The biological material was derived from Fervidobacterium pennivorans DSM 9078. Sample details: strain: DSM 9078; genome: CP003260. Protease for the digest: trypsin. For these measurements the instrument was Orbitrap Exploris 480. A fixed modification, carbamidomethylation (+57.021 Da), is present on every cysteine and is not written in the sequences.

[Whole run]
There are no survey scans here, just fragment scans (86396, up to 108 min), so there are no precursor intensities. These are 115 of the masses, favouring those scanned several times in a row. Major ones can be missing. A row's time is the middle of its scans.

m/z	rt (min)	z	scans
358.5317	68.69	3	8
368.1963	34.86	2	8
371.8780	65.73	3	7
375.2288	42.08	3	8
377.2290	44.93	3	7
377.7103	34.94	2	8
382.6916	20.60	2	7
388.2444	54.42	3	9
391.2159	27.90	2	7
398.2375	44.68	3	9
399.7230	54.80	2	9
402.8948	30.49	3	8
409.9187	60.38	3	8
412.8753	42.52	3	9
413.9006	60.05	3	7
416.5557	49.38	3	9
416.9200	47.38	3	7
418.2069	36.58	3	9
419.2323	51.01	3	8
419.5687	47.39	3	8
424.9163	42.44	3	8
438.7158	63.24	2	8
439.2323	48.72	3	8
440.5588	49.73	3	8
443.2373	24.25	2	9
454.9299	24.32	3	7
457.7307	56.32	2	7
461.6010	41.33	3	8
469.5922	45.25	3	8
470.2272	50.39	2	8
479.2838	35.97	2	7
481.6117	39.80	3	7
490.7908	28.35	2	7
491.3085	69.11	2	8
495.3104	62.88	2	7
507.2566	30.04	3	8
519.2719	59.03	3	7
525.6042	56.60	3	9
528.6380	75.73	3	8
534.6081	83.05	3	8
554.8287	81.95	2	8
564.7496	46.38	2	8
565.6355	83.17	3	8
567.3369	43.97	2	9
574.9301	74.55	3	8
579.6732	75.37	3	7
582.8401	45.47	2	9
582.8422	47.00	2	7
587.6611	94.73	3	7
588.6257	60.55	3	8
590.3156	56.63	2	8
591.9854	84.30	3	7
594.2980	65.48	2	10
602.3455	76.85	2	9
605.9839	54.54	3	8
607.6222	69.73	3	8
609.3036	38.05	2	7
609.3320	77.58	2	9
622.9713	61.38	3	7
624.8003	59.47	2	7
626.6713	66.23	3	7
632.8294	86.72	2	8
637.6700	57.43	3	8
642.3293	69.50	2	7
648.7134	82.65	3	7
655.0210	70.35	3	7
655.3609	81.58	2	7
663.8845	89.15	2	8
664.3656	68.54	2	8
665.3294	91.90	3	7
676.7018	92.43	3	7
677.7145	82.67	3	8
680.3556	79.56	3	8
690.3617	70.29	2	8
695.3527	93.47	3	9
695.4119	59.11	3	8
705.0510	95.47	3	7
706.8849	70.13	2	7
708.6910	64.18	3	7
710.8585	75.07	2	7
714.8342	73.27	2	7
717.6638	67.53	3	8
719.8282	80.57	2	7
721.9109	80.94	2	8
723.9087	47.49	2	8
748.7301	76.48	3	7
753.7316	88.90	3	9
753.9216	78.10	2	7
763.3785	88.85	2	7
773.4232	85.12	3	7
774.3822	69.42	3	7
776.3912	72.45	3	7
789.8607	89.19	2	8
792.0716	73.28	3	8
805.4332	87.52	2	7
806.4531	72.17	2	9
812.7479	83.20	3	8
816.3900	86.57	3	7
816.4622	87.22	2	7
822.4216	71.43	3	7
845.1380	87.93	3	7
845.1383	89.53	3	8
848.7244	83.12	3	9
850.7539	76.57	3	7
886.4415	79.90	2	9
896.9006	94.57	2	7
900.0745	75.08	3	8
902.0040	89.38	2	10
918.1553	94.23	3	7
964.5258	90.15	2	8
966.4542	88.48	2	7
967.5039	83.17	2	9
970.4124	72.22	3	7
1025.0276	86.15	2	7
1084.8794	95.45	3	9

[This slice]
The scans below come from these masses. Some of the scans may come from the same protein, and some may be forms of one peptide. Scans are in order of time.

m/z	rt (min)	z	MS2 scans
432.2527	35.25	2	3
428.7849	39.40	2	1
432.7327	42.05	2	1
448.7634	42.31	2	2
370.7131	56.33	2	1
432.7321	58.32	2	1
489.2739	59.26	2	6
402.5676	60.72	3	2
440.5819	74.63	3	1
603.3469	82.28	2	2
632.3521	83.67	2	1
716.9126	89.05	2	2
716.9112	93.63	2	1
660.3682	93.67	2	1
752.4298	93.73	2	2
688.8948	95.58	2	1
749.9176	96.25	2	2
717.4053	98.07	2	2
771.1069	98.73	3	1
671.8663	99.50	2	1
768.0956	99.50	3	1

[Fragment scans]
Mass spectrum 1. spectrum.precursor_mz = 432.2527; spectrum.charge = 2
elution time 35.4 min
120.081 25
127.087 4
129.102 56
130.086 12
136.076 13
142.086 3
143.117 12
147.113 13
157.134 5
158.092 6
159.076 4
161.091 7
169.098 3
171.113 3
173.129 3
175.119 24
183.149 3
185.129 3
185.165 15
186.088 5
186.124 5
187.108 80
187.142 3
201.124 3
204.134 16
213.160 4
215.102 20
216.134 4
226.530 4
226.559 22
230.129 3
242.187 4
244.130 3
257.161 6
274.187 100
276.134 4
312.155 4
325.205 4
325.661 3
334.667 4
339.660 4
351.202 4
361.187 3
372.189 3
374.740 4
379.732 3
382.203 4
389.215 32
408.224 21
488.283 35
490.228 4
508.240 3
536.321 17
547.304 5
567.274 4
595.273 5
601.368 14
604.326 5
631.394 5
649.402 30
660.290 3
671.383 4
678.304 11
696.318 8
First choice: DVLKGFGK
Confidence: confident, 99%
Next best: none
Protein: ABC-type dipeptide transport system, periplasmic component (Ferpe_0761, H9UBI5)
Interpreted peaks:
y1 +K 147.113
y2 +G 204.134
y3 +F 351.202
y4 +G 408.224
y5 +K 536.321
y6 +L 649.402
y6++ 325.205
y7++ +V 374.740
b2 +DV 215.102
y1-H2O 129.102
y1-NH3 130.086
y2-H2O 186.124
a2 187.108
imm. F 120.081
Probably mixed in: TSKDYTIVDVR [z=3] - y1 175.119, y2 274.187, y3 389.215, y4 488.283, b5 595.273, y5 601.368, b6 696.318

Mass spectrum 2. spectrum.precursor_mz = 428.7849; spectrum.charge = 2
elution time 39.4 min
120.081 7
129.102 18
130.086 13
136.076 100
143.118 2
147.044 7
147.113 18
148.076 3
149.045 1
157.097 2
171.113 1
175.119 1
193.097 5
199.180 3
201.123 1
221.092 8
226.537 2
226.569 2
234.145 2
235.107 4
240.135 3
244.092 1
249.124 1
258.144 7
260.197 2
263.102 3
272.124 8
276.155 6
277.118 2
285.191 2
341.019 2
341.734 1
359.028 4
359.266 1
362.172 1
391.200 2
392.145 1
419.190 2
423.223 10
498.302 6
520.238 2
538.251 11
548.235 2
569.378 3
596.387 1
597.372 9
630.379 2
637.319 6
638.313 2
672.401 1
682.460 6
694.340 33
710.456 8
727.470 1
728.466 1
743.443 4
First choice: LIRDVLK
Confidence: possible, 60%
Next best: RVLEVIK [unlikely, 30%]
The fragments do not clearly separate these candidates.
Protein: ABC-type dipeptide transport system, periplasmic component (Ferpe_0761, H9UBI5), if the peptide is right
Interpreted peaks under the best match:
y1 +K 147.113
y2 +L 260.197
y3 +V 359.266
b4 498.302
b5 +V 597.372
b6 +L 710.456
y1-H2O 129.102
y1-NH3 130.086
a2 199.180
a5 569.378
a6 682.460

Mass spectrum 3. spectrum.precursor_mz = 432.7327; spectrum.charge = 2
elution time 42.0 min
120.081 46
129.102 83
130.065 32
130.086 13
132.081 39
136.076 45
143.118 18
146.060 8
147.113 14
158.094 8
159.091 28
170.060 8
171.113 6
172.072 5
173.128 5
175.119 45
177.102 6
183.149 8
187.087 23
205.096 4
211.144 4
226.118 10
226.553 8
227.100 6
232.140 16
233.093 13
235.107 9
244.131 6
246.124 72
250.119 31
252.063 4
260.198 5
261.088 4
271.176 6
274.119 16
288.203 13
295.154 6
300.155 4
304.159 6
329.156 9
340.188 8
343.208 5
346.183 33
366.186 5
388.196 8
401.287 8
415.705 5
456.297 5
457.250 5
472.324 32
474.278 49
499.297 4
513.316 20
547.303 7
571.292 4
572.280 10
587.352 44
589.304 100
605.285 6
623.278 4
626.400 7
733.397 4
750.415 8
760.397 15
First choice: NYDALIR
Confidence: confident, 99%
Next best: none
Protein: ABC-type dipeptide transport system, periplasmic component (Ferpe_0761, H9UBI5)
Interpreted peaks:
y1 +R 175.119
y2 +I 288.203
y3 +L 401.287
y4 +A 472.324
y5 +D 587.352
y6 +Y 750.415
y1-NH3 158.094
y2-NH3 271.176
b2-NH3 261.088
a2 250.119
DAL internal 300.155
imm. Y 136.076

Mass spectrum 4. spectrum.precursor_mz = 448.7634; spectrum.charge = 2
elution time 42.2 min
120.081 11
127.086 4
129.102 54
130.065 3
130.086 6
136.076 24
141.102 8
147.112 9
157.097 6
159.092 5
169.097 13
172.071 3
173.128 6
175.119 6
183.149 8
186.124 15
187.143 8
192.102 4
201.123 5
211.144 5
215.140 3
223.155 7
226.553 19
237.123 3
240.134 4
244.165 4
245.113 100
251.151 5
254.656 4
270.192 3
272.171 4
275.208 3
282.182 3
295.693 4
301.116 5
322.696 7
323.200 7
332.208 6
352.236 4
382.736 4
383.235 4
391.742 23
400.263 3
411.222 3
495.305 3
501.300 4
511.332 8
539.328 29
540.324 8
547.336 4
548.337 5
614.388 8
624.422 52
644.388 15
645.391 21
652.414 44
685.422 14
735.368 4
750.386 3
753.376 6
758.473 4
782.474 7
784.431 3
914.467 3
First choice: no peptide assigned

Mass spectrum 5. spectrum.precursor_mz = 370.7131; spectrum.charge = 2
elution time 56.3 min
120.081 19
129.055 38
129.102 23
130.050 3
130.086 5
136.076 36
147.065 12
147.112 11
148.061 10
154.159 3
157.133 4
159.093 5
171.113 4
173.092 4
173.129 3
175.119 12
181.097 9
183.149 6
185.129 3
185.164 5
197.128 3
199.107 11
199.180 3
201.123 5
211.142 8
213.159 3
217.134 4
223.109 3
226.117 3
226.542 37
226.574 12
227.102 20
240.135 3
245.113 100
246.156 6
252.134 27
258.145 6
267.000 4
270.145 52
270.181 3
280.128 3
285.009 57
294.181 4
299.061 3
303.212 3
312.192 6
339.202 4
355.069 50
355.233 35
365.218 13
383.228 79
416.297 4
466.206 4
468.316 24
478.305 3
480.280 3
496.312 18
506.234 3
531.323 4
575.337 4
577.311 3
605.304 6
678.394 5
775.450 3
First choice: IPTALPE
Confidence: probable, 95%
Next best: none
Protein: ABC-type dipeptide transport system, periplasmic component (Ferpe_0761, H9UBI5)
Interpreted peaks:
y1 +E 148.061
y2 +P 245.113
b2 +IP 211.142
b3 +T 312.192
b4 +A 383.228
b5 +L 496.312
y1-H2O 130.050
y2-H2O 227.102
b3-H2O 294.181
b4-H2O 365.218
b5-H2O 478.305
a2 183.149
a4 355.233
a5 468.316
PTA-H2O internal 252.134
PTA internal 270.145
PTALP internal 480.280

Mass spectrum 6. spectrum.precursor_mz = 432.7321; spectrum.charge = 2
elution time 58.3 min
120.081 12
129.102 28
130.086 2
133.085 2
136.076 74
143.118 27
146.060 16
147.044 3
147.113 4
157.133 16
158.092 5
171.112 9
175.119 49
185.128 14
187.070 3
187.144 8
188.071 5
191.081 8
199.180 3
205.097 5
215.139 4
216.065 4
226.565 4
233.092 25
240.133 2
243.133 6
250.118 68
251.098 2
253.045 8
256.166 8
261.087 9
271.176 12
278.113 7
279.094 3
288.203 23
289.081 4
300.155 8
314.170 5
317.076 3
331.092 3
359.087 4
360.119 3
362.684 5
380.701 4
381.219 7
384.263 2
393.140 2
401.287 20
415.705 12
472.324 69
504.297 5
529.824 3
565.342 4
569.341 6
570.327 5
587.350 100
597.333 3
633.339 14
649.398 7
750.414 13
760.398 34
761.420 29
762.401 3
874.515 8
The same precursor as scan 3, but 16 min later. The peaks in common include that scan's y1, y2, y3, y4, y5 and y6.
First choice: NYDALIR
Confidence: confident, 99%
Next best: none
Protein: ABC-type dipeptide transport system, periplasmic component (Ferpe_0761, H9UBI5)
Interpreted peaks:
y1 +R 175.119
y2 +I 288.203
y3 +L 401.287
y4 +A 472.324
y5 +D 587.350
y6 +Y 750.414
b2 +NY 278.113
b3 +D 393.140
y1-NH3 158.092
y2-NH3 271.176
y3-NH3 384.263
y5-H2O 569.341
y5-NH3 570.327
b2-NH3 261.087
a2 250.118
AL-CO internal 157.133
AL internal 185.128
DA internal 187.070
DAL internal 300.155
imm. Y 136.076

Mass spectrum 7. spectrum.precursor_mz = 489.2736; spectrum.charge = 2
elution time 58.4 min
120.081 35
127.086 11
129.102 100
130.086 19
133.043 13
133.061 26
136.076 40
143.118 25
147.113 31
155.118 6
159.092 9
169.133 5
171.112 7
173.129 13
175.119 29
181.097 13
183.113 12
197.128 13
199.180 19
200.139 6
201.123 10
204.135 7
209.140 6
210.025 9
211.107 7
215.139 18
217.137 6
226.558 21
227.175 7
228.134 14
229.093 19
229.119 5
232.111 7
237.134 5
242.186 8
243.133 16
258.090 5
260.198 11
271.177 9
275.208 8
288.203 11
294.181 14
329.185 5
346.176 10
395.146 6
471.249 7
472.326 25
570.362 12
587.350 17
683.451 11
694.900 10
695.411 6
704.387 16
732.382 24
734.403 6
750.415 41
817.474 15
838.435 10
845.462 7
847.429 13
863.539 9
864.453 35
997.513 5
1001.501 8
Compared with scan 3, the neutral mass is about 113.08 Da heavier. Recurring here: scan 3's y1, y2, y4, y5 and y6.
First choice: INYDALIR
Confidence: confident, 99%
Next best: none
Protein: ABC-type dipeptide transport system, periplasmic component (Ferpe_0761, H9UBI5)
Interpreted peaks:
y1 +R 175.119
y2 +I 288.203
y4 +AL 472.326
y5 +D 587.350
y5++ 294.181
y6 +Y 750.415
y7 +N 864.453
b2 +IN 228.134
y2-NH3 271.177
y7-NH3 847.429
b2-NH3 211.107
a2 200.139
imm. Y 136.076

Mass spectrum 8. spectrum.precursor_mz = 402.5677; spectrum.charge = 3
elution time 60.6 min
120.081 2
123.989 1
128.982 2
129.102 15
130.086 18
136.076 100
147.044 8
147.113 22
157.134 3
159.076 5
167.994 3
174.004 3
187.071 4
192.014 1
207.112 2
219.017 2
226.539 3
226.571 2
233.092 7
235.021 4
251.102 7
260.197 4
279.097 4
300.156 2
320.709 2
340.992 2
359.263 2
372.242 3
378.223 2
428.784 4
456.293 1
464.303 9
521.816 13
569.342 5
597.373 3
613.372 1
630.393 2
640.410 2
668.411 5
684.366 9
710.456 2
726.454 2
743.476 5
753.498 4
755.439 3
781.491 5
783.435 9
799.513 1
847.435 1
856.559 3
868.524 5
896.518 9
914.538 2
First choice: YDALIRDVLK
Confidence: confident, 99%
Next best: none
Protein: ABC-type dipeptide transport system, periplasmic component (Ferpe_0761, H9UBI5)
Interpreted peaks:
y1 +K 147.113
y2 +L 260.197
y3 +V 359.263
y5 +RD 630.393
y6 +I 743.476
y6++ 372.242
y7 +L 856.559
y7++ 428.784
y8++ +A 464.303
y9++ +D 521.816
b2 +YD 279.097
b7 847.435
y1-H2O 129.102
y1-NH3 130.086
y5-NH3 613.372
y6-NH3 726.454
a2 251.102
DA-CO internal 159.076
DA internal 187.071
DAL internal 300.156
imm. Y 136.076

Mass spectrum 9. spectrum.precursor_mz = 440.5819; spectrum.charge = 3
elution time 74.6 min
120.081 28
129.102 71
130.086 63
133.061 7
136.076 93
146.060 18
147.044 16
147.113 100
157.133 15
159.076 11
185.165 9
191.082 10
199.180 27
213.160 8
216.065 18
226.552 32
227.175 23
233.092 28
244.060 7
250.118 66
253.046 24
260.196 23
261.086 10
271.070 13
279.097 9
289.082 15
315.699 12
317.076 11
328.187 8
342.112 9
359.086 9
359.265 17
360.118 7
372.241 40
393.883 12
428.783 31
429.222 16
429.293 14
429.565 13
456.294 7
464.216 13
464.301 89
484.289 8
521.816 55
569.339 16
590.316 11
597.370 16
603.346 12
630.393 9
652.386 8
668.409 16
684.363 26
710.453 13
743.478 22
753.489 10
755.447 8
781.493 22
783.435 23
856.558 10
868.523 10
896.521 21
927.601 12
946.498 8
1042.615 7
Against scan 8, the neutral mass is about 114.04 Da heavier. Shared peaks include scan 8's y3, y5, y6, y6++, y7, y7++, y8++ and y9++.
First choice: NYDALIRDVLK
Confidence: confident, 99%
Next best: none
Protein: ABC-type dipeptide transport system, periplasmic component (Ferpe_0761, H9UBI5)
Interpreted peaks:
y1 +K 147.113
y2 +L 260.196
y3 +V 359.265
y5 +RD 630.393
y5++ 315.699
y6 +I 743.478
y6++ 372.241
y7 +L 856.558
y7++ 428.783
y8 +A 927.601
y8++ 464.301
y9 +D 1042.615
y9++ 521.816
y10++ +Y 603.346
y1-H2O 129.102
y1-NH3 130.086
b2-NH3 261.086
a2 250.118
VL-CO internal 185.165
LI-CO internal 199.180
VL internal 213.160
LI internal 227.175
YD internal 279.097
DVL internal 328.187
IRDV internal 484.289
imm. Y 136.076

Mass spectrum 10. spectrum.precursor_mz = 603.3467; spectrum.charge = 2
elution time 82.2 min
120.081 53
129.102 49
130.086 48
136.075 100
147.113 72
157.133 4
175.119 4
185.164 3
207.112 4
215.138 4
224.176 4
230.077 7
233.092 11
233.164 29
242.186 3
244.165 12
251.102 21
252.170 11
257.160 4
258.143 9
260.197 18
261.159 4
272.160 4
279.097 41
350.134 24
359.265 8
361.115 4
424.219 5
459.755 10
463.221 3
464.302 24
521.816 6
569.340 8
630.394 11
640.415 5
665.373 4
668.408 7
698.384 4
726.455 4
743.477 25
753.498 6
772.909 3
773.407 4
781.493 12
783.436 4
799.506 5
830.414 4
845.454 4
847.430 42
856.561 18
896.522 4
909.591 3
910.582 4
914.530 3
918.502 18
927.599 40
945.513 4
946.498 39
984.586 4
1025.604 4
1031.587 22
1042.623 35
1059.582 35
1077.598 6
Same neutral mass as scan 8, at another charge, but 22 min later. Recurring here: that scan's y1, y2, y3, y5, y6, y7, y8++ and y9++.
First choice: YDALIRDVLK
Confidence: confident, 99%
Next best: none
Protein: ABC-type dipeptide transport system, periplasmic component (Ferpe_0761, H9UBI5)
Interpreted peaks:
y1 +K 147.113
y2 +L 260.197
y3 +V 359.265
y5 +RD 630.394
y6 +I 743.477
y7 +L 856.561
y8 +A 927.599
y8++ 464.302
y9 +D 1042.623
y9++ 521.816
b2 +YD 279.097
b3 +A 350.134
b4 +L 463.221
b7 +IRD 847.430
b7++ 424.219
b8 +V 946.498
b9 +L 1059.582
y1-H2O 129.102
y1-NH3 130.086
y2-H2O 242.186
y6-NH3 726.455
y8-H2O 909.591
y9-NH3 1025.604
a2 251.102
a8 918.502
a9 1031.587
imm. Y 136.075

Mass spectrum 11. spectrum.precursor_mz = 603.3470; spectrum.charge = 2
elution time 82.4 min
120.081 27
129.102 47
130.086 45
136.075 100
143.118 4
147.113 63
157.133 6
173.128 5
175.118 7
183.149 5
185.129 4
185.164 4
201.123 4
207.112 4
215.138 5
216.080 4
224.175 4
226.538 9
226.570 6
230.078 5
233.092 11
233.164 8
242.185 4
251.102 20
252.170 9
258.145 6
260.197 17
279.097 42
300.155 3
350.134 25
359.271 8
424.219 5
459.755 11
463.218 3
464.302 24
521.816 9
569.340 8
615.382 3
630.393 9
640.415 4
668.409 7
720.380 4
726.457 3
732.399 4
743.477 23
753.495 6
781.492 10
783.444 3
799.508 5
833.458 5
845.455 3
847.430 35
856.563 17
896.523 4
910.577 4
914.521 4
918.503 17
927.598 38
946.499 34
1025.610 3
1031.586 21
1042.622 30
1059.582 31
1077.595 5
Same precursor as scan 10 and at about the same time. Recurring here: scan 10's y2, y5, y6, y7, y8, y8++, y9 and y9++.
First choice: YDALIRDVLK
Confidence: confident, 99%
Next best: none
Protein: ABC-type dipeptide transport system, periplasmic component (Ferpe_0761, H9UBI5)
Interpreted peaks:
y1 +K 147.113
y2 +L 260.197
y5 +RDV 630.393
y6 +I 743.477
y7 +L 856.563
y8 +A 927.598
y8++ 464.302
y9 +D 1042.622
y9++ 521.816
b2 +YD 279.097
b3 +A 350.134
b4 +L 463.218
b6 +IR 732.399
b7 +D 847.430
b7++ 424.219
b8 +V 946.499
b9 +L 1059.582
y1-H2O 129.102
y1-NH3 130.086
y2-H2O 242.185
y6-NH3 726.457
y8-NH3 910.577
a2 251.102
a8 918.503
a9 1031.586
AL-CO internal 157.133
AL internal 185.129
DAL internal 300.155
imm. Y 136.075

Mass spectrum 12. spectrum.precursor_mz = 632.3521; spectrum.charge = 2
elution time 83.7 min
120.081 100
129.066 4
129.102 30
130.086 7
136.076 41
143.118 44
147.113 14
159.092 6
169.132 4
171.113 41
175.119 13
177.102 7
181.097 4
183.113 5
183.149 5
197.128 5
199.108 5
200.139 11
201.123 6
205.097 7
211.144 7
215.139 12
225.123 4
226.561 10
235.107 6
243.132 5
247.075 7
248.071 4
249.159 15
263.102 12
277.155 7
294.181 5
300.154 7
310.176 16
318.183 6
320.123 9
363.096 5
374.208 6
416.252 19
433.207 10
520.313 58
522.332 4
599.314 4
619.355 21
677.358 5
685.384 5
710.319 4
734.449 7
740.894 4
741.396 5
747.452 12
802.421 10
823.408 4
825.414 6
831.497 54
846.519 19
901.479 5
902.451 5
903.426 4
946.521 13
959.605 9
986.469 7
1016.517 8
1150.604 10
First choice: LGFDPTLPLYK
Confidence: confident, 99%
Next best: none
Protein: ABC-type dipeptide transport system, periplasmic component (Ferpe_0761, H9UBI5)
Interpreted peaks:
y1 +K 147.113
y2 +Y 310.176
y4 +PL 520.313
y6 +TL 734.449
y7 +P 831.497
y7++ 416.252
y8 +D 946.521
y10 +GF 1150.604
b2 +LG 171.113
b3 +F 318.183
b4 +D 433.207
y1-H2O 129.102
y1-NH3 130.086
a2 143.118
GF-CO internal 177.102
PT-H2O internal 181.097
LP-CO internal 183.149
TL-H2O internal 197.128
PT internal 199.108
GF internal 205.097
LP internal 211.144
TL internal 215.139
FD-CO internal 235.107
LY-CO internal 249.159
FD internal 263.102
LY internal 277.155
GFD internal 320.123
PLY internal 374.208
PTLPL internal 522.332
imm. F 120.081
imm. Y 136.076

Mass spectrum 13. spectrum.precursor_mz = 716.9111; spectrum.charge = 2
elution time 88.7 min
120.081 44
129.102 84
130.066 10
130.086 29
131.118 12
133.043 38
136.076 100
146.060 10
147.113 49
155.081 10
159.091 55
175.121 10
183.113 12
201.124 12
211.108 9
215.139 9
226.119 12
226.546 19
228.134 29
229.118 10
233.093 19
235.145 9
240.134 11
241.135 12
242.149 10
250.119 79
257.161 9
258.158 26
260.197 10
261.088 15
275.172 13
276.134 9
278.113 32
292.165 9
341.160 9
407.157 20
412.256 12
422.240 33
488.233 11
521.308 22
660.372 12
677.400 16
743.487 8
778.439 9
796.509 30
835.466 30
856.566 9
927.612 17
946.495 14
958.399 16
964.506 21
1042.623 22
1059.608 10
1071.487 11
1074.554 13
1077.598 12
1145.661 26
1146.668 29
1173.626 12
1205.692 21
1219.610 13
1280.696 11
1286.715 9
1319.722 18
Relative to scan 9, the neutral mass is about 113.08 Da heavier. Shared peaks include that scan's y1, y2, y6, y7, y8 and y9.
First choice: INYDALIRDVLK
Confidence: confident, 99%
Next best: none
Protein: ABC-type dipeptide transport system, periplasmic component (Ferpe_0761, H9UBI5)
Interpreted peaks:
y1 +K 147.113
y2 +L 260.197
y6 743.487
y7 +L 856.566
y8 +A 927.612
y9 +D 1042.623
y10 +Y 1205.692
y11 +N 1319.722
y11++ 660.372
b2 +IN 228.134
b9 1074.554
b10 +V 1173.626
b11 +L 1286.715
y1-H2O 129.102
y1-NH3 130.086
b2-NH3 211.108
imm. Y 136.076

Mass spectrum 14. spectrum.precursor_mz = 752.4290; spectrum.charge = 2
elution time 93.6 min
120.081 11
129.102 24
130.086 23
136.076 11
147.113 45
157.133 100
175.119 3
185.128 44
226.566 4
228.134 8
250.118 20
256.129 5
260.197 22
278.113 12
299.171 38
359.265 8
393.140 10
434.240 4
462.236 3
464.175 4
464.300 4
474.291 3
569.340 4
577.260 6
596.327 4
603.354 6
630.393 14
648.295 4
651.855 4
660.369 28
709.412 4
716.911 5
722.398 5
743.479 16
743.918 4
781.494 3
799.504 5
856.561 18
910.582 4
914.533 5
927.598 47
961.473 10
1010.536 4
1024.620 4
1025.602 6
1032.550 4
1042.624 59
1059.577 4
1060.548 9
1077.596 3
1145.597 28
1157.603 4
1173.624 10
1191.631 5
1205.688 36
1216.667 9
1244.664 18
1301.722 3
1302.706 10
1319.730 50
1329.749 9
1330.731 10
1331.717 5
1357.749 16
Against scan 13, this peptide measures about 71.04 Da heavier. The peaks in common include scan 13's y2, y6, y7, y8, y9, y10, y11 and y11++. Shifted by that mass: that scan's b2 to 299.171 (b3 here), b9 to 1145.597 (b10 here), b10 to 1244.664 (b11 here), b11 to 1357.749 (b12 here).
First choice: AINYDALIRDVLK
Confidence: confident, 99%
Next best: none
Protein: ABC-type dipeptide transport system, periplasmic component (Ferpe_0761, H9UBI5)
Interpreted peaks:
y1 +K 147.113
y2 +L 260.197
y3 +V 359.265
y4 +D 474.291
y5 +R 630.393
y6 +I 743.479
y7 +L 856.561
y8 +A 927.598
y8++ 464.300
y9 +D 1042.624
y10 +Y 1205.688
y11 +N 1319.730
y11++ 660.369
y12++ +I 716.911
b2 +AI 185.128
b3 +N 299.171
b4 +Y 462.236
b5 +D 577.260
b6 +A 648.295
b10 1145.597
b11 +V 1244.664
b12 +L 1357.749
y1-H2O 129.102
y1-NH3 130.086
y9-H2O 1024.620
y9-NH3 1025.602
y11-H2O 1301.722
y11-NH3 1302.706
y11-NH3++ 651.855
a2 157.133
a4 434.240
a11 1216.667
a12 1329.749
precursor-NH3++ 743.918
IN internal 228.134
NY-CO internal 250.118
NY internal 278.113
NYD internal 393.140
NYDA internal 464.175
imm. Y 136.076

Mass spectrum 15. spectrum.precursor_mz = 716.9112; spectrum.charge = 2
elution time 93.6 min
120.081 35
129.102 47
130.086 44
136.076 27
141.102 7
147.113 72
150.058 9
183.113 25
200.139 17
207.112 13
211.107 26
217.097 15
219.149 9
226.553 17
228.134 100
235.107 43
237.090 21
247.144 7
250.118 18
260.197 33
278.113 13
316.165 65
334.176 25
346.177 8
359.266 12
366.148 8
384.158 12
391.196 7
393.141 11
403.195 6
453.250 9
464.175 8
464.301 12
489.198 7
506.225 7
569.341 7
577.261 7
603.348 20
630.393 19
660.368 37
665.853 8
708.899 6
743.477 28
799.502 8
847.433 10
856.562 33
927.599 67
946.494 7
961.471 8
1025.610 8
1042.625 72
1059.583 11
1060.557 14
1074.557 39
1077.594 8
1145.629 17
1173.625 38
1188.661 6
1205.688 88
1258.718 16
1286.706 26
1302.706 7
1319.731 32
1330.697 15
The same precursor as scan 13, but 5 min later. The peaks in common include scan 13's y2, y6, y7, y8, y9, y10, y11 and y11++.
First choice: INYDALIRDVLK
Confidence: confident, 99%
Next best: none
Protein: ABC-type dipeptide transport system, periplasmic component (Ferpe_0761, H9UBI5)
Interpreted peaks:
y1 +K 147.113
y2 +L 260.197
y3 +V 359.266
y5 +RD 630.393
y6 +I 743.477
y7 +L 856.562
y8 +A 927.599
y8++ 464.301
y9 +D 1042.625
y10 +Y 1205.688
y10++ 603.348
y11 +N 1319.731
y11++ 660.368
b2 +IN 228.134
b3 +Y 391.196
b4 +D 506.225
b5 +A 577.261
b9 1074.557
b10 +V 1173.625
b11 +L 1286.706
y1-H2O 129.102
y1-NH3 130.086
y10-NH3 1188.661
y11-NH3 1302.706
b2-NH3 211.107
b4-NH3 489.198
a2 200.139
a10 1145.629
a11 1258.718
NY-CO internal 250.118
NY internal 278.113
NYD internal 393.141
NYDA internal 464.175
imm. Y 136.076

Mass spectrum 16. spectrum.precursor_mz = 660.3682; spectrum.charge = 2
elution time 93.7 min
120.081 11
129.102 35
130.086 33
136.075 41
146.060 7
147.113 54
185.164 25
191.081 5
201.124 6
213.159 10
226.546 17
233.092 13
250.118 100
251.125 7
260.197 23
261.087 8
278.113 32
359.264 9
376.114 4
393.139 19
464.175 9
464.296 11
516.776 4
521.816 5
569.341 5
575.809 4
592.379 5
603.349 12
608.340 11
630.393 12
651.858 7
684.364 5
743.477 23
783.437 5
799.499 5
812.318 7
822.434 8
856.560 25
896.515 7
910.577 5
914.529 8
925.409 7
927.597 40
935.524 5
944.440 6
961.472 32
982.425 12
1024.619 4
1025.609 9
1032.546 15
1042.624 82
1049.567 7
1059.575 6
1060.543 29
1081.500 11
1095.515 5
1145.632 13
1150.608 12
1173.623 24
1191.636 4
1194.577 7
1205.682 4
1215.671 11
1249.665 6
Same neutral mass as scan 9, in a different charge state, but 19 min later. Recurring here: that scan's y3, y5, y6, y7, y8, y9, y9++ and y10++.
First choice: NYDALIRDVLK
Confidence: confident, 99%
Next best: none
Protein: ABC-type dipeptide transport system, periplasmic component (Ferpe_0761, H9UBI5)
Interpreted peaks:
y1 +K 147.113
y2 +L 260.197
y3 +V 359.264
y5 +RD 630.393
y6 +I 743.477
y7 +L 856.560
y8 +A 927.597
y9 +D 1042.624
y9++ 521.816
y10 +Y 1205.682
y10++ 603.349
b2 +NY 278.113
b3 +D 393.139
b4 +A 464.175
b8 961.472
b9 +V 1060.543
b10 +L 1173.623
y1-H2O 129.102
y1-NH3 130.086
y8-NH3 910.577
y9-H2O 1024.619
b2-NH3 261.087
b3-NH3 376.114
b8-NH3 944.440
a2 250.118
a9 1032.546
a10 1145.632
precursor-NH3++ 651.858
VL-CO internal 185.164
VL internal 213.159
imm. Y 136.075

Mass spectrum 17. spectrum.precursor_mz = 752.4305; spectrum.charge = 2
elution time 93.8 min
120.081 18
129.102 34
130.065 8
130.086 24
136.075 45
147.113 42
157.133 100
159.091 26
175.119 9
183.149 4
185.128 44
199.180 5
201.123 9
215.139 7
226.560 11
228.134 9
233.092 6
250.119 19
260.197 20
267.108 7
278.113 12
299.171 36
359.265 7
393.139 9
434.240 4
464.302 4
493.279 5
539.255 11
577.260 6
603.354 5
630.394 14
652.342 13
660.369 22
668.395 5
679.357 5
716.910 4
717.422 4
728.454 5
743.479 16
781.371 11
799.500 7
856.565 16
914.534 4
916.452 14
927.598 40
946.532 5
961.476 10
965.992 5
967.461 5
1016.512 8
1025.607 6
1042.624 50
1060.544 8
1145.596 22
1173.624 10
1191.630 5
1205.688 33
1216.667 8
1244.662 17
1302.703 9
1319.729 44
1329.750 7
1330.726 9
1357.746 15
Same precursor as scan 14 and at about the same time. Recurring here: scan 14's y7, y8, y8++, y9, y10, y11, y11++ and y12++.
First choice: AINYDALIRDVLK
Confidence: confident, 99%
Next best: none
Protein: ABC-type dipeptide transport system, periplasmic component (Ferpe_0761, H9UBI5)
Interpreted peaks:
y1 +K 147.113
y2 +L 260.197
y3 +V 359.265
y5 +RD 630.394
y6 +I 743.479
y7 +L 856.565
y8 +A 927.598
y8++ 464.302
y9 +D 1042.624
y10 +Y 1205.688
y11 +N 1319.729
y11++ 660.369
y12++ +I 716.910
b2 +AI 185.128
b3 +N 299.171
b5 +YD 577.260
b10 1145.596
b11 +V 1244.662
b12 +L 1357.746
y1-H2O 129.102
y1-NH3 130.086
y9-NH3 1025.607
y11-NH3 1302.703
a2 157.133
a11 1216.667
a12 1329.750
IN internal 228.134
NY-CO internal 250.119
NY internal 278.113
NYD internal 393.139
imm. Y 136.075

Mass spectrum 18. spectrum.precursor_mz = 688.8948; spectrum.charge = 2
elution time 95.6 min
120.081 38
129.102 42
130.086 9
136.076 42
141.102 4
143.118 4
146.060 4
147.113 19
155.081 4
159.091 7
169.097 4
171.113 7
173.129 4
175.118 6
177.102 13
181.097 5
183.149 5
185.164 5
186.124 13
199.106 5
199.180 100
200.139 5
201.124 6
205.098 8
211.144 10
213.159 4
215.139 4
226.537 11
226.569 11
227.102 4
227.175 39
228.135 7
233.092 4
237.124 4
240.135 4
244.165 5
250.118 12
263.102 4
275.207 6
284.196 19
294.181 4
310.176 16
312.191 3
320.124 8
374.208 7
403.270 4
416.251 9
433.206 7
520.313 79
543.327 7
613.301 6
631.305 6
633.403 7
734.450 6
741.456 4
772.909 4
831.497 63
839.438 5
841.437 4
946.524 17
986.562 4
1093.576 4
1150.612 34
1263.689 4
Compared with scan 12, this peptide measures about 113.09 Da heavier. Recurring here: scan 12's y1, y2, y4, y6, y7, y7++, y8 and y10. Moved by the same mass: that scan's b2 to 284.196 (b3 here).
First choice: LLGFDPTLPLYK
Confidence: confident, 99%
Next best: none
Protein: ABC-type dipeptide transport system, periplasmic component (Ferpe_0761, H9UBI5)
Interpreted peaks:
y1 +K 147.113
y2 +Y 310.176
y4 +PL 520.313
y6 +TL 734.450
y7 +P 831.497
y7++ 416.251
y8 +D 946.524
y10 +GF 1150.612
y11 +L 1263.689
b2 +LL 227.175
b3 +G 284.196
y1-H2O 129.102
y1-NH3 130.086
a2 199.180
LG-CO internal 143.118
LG internal 171.113
GF-CO internal 177.102
PT-H2O internal 181.097
LP-CO internal 183.149
PT internal 199.106
GF internal 205.098
LP internal 211.144
TL internal 215.139
FD internal 263.102
PTL-H2O internal 294.181
PTL internal 312.191
GFD internal 320.124
PLY internal 374.208
LGFD internal 433.206
imm. F 120.081
imm. Y 136.076

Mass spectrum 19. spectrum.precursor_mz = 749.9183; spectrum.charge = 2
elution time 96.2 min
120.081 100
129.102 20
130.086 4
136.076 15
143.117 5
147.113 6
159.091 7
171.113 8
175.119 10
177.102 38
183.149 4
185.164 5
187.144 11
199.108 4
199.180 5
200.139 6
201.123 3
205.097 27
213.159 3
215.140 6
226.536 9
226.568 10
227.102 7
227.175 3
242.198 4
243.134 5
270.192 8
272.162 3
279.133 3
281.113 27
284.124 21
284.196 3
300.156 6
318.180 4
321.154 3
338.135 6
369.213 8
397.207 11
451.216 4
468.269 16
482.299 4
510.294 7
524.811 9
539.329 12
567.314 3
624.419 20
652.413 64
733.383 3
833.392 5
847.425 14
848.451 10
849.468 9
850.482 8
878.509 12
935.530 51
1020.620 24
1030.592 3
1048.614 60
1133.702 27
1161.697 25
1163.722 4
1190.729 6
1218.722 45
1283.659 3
First choice: RIPTALPEGLLGFD
Confidence: confident, 99%
Next best: none
Protein: ABC-type dipeptide transport system, periplasmic component (Ferpe_0761, H9UBI5)
Interpreted peaks:
y2 +FD 281.113
y3 +G 338.135
y4 +L 451.216
y8 847.425
b2 +RI 270.192
b5 +PTA 539.329
b6 +L 652.413
b8 +PE 878.509
b9 +G 935.530
b9++ 468.269
b10 +L 1048.614
b10++ 524.811
b11 +L 1161.697
b12 +G 1218.722
a2 242.198
a6 624.419
a10 1020.620
a11 1133.702
a12 1190.729
GL-CO internal 143.117
GL internal 171.113
GF-CO internal 177.102
PT internal 199.108
LL-CO internal 199.180
GF internal 205.097
PE internal 227.102
LL internal 227.175
PEG internal 284.124
GLL internal 284.196
EGL internal 300.156
LGF internal 318.180
LPEG internal 397.207
PEGLL internal 510.294
PEGLLG internal 567.314
imm. F 120.081

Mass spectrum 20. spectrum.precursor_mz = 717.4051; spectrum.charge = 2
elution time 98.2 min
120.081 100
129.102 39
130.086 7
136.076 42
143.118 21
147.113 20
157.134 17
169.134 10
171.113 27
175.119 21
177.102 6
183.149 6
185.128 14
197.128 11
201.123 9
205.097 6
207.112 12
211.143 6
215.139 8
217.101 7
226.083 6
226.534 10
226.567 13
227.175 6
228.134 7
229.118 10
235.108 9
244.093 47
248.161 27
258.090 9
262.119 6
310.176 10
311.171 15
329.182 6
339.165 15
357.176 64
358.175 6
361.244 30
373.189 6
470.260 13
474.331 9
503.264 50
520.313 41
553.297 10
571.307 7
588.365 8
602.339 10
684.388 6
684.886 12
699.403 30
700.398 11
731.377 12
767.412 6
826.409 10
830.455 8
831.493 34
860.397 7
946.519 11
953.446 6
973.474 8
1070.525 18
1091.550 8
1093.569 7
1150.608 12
Compared with scan 18, this peptide measures about 57.02 Da heavier. Recurring here: scan 18's y1, y2, y4, y7, y8 and y10.
First choice: GLLGFDPTLPLYK
Confidence: confident, 99%
Next best: none
Protein: ABC-type dipeptide transport system, periplasmic component (Ferpe_0761, H9UBI5)
Interpreted peaks:
y1 +K 147.113
y2 +Y 310.176
y4 +PL 520.313
y7 +PTL 831.493
y8 +D 946.519
y10 +GF 1150.608
b2 +GL 171.113
y1-H2O 129.102
y1-NH3 130.086
a2 143.118
imm. F 120.081
imm. Y 136.076

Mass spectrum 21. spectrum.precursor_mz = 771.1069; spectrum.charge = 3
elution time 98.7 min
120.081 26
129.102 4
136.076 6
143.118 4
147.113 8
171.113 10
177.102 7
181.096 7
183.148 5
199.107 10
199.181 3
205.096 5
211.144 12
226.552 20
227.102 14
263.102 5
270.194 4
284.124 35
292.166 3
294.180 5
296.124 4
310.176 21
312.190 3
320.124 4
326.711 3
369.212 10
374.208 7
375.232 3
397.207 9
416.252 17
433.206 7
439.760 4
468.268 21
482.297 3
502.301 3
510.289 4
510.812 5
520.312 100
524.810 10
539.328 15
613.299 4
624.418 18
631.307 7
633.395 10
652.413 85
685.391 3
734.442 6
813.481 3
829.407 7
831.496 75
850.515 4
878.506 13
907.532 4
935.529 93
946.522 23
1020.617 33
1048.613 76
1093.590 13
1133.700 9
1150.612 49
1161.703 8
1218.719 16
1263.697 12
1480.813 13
Compared with scan 19, this peptide measures about 812.48 Da heavier. Recurring here: scan 19's b6, b8, b9, b9++, b10, b10++, b11 and b12. Shifted by that mass: that scan's y2 to 1093.590 (y9 here), y3 to 1150.612 (y10 here), y4 to 1263.697 (y11 here).
First choice: RIPTALPEGLLGFDPTLPLYK
Confidence: confident, 99%
Next best: none
Protein: ABC-type dipeptide transport system, periplasmic component (Ferpe_0761, H9UBI5)
Interpreted peaks:
y1 +K 147.113
y2 +Y 310.176
y4 +PL 520.312
y5 +L 633.395
y6 +T 734.442
y7 +P 831.496
y7++ 416.252
y8 +D 946.522
y9 +F 1093.590
y10 +G 1150.612
y11 +L 1263.697
b2 +RI 270.194
b5 +PTA 539.328
b6 +L 652.413
b6++ 326.711
b7++ +P 375.232
b8 +E 878.506
b8++ 439.760
b9 +G 935.529
b9++ 468.268
b10 +L 1048.613
b10++ 524.810
b11 +L 1161.703
b12 +G 1218.719
b14 +FD 1480.813
y1-H2O 129.102
y2-H2O 292.166
y4-H2O 502.301
y7-H2O 813.481
a6 624.418
a8 850.515
a9 907.532
a10 1020.617
a11 1133.700
GL-CO internal 143.118
GL internal 171.113
GF-CO internal 177.102
PT-H2O internal 181.096
IP-CO internal 183.148
PT internal 199.107
GF internal 205.096
IP internal 211.144
PE internal 227.102
FD internal 263.102
PEG internal 284.124
IPT-H2O internal 294.180
IPT internal 312.190
GFD internal 320.124
PLY internal 374.208
LPEG internal 397.207
LGFD internal 433.206
PEGLL internal 510.289
PTLPLY internal 685.391
imm. F 120.081
imm. Y 136.076

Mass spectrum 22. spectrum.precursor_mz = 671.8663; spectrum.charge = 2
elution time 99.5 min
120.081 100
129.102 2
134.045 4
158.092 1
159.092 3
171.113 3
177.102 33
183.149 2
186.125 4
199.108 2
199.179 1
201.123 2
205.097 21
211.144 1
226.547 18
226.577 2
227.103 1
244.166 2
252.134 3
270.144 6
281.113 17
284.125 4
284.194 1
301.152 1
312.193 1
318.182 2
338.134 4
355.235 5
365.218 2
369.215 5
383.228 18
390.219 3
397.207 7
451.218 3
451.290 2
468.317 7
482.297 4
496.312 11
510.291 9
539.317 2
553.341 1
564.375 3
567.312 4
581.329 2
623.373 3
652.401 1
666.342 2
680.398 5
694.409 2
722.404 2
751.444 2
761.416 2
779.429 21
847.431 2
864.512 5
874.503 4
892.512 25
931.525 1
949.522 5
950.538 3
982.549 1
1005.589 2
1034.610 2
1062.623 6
Against scan 19, the neutral mass is about 156.10 Da lighter. Shared peaks include scan 19's y2, y3 and y4. Shifted by that mass: that scan's b5 to 383.228 (b4 here), b6 to 496.312 (b5 here), b8 to 722.404 (b7 here), b9 to 779.429 (b8 here), b10 to 892.512 (b9 here).
First choice: IPTALPEGLLGFD
Confidence: confident, 99%
Next best: none
Protein: ABC-type dipeptide transport system, periplasmic component (Ferpe_0761, H9UBI5)
Interpreted peaks:
y1 +D 134.045
y2 +F 281.113
y3 +G 338.134
y4 +L 451.218
b2 +IP 211.144
b3 +T 312.193
b4 +A 383.228
b5 +L 496.312
b7 +PE 722.404
b8 +G 779.429
b9 +L 892.512
b10 +L 1005.589
b11 +G 1062.623
b4-H2O 365.218
b8-H2O 761.416
b9-H2O 874.503
a2 183.149
a3 284.194
a4 355.235
a5 468.317
a7 694.409
a9 864.512
GL internal 171.113
GF-CO internal 177.102
PT internal 199.108
GF internal 205.097
PE internal 227.103
PTA-H2O internal 252.134
PTA internal 270.144
PEG internal 284.125
LGF internal 318.182
LPEG internal 397.207
PEGLL internal 510.291
PEGLLG internal 567.312
imm. F 120.081

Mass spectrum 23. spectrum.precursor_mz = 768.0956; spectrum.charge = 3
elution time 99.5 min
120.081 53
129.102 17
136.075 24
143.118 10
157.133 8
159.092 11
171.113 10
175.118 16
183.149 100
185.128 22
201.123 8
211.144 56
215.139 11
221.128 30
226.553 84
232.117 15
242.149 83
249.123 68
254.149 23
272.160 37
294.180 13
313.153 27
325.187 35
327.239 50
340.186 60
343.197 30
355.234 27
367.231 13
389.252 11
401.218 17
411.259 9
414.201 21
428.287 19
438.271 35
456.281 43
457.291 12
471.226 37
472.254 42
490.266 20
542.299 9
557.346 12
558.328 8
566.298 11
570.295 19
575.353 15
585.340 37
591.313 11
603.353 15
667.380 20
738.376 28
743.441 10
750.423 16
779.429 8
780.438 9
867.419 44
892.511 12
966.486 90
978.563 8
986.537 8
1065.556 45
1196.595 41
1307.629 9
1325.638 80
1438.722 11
Against scan 22, this peptide measures about 959.55 Da heavier. Recurring here: scan 22's b2, b8 and b9.
First choice: IPTALPEGLLGFDPTLPLYKF
Confidence: likely, 80%
Next best: none
Protein: ABC-type dipeptide transport system, periplasmic component (Ferpe_0761, H9UBI5), if the peptide is right
Interpreted peaks:
y2 +KF 294.180
y5 +PLY 667.380
y8 +PTL 978.563
b2 +IP 211.144
b8 779.429
b9 +L 892.511
b6-H2O 575.353
a2 183.149
imm. F 120.081
imm. Y 136.075
b8 13C 780.438

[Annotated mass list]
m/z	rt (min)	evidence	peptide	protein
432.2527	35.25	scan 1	DVLKGFGK	ABC-type dipeptide transport system, periplasmic component (H9UBI5)
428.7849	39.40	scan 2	LIRDVLK (uncertain)	ABC-type dipeptide transport system, periplasmic component (H9UBI5), if the peptide is right
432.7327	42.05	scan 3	NYDALIR	ABC-type dipeptide transport system, periplasmic component (H9UBI5)
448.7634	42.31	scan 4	unassigned	-
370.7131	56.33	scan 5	IPTALPE	ABC-type dipeptide transport system, periplasmic component (H9UBI5)
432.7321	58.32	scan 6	NYDALIR	ABC-type dipeptide transport system, periplasmic component (H9UBI5)
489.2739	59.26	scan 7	INYDALIR	ABC-type dipeptide transport system, periplasmic component (H9UBI5)
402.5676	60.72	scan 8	YDALIRDVLK	ABC-type dipeptide transport system, periplasmic component (H9UBI5)
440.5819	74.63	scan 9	NYDALIRDVLK	ABC-type dipeptide transport system, periplasmic component (H9UBI5)
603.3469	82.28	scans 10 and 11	YDALIRDVLK	ABC-type dipeptide transport system, periplasmic component (H9UBI5)
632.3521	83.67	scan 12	LGFDPTLPLYK	ABC-type dipeptide transport system, periplasmic component (H9UBI5)
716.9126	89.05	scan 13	INYDALIRDVLK	ABC-type dipeptide transport system, periplasmic component (H9UBI5)
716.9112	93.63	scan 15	INYDALIRDVLK	ABC-type dipeptide transport system, periplasmic component (H9UBI5)
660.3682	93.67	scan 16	NYDALIRDVLK	ABC-type dipeptide transport system, periplasmic component (H9UBI5)
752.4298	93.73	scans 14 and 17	AINYDALIRDVLK	ABC-type dipeptide transport system, periplasmic component (H9UBI5)
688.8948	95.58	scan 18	LLGFDPTLPLYK	ABC-type dipeptide transport system, periplasmic component (H9UBI5)
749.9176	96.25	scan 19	RIPTALPEGLLGFD	ABC-type dipeptide transport system, periplasmic component (H9UBI5)
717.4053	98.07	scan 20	GLLGFDPTLPLYK	ABC-type dipeptide transport system, periplasmic component (H9UBI5)
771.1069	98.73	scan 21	RIPTALPEGLLGFDPTLPLYK	ABC-type dipeptide transport system, periplasmic component (H9UBI5)
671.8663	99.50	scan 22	IPTALPEGLLGFD	ABC-type dipeptide transport system, periplasmic component (H9UBI5)
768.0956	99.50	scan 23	IPTALPEGLLGFDPTLPLYKF (uncertain)	ABC-type dipeptide transport system, periplasmic component (H9UBI5), if the peptide is right

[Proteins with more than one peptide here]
- Scans 1, 3, 5, 6, 7, 8, 9, 10, 11, 12, 13, 14, 15, 16, 17, 18, 19, 20, 21 and 22: 14 peptides of ABC-type dipeptide transport system, periplasmic component (Ferpe_0761, H9UBI5). These scans cover residues 380-417 of its 615 residues. Scans 2 and 23 may belong here too.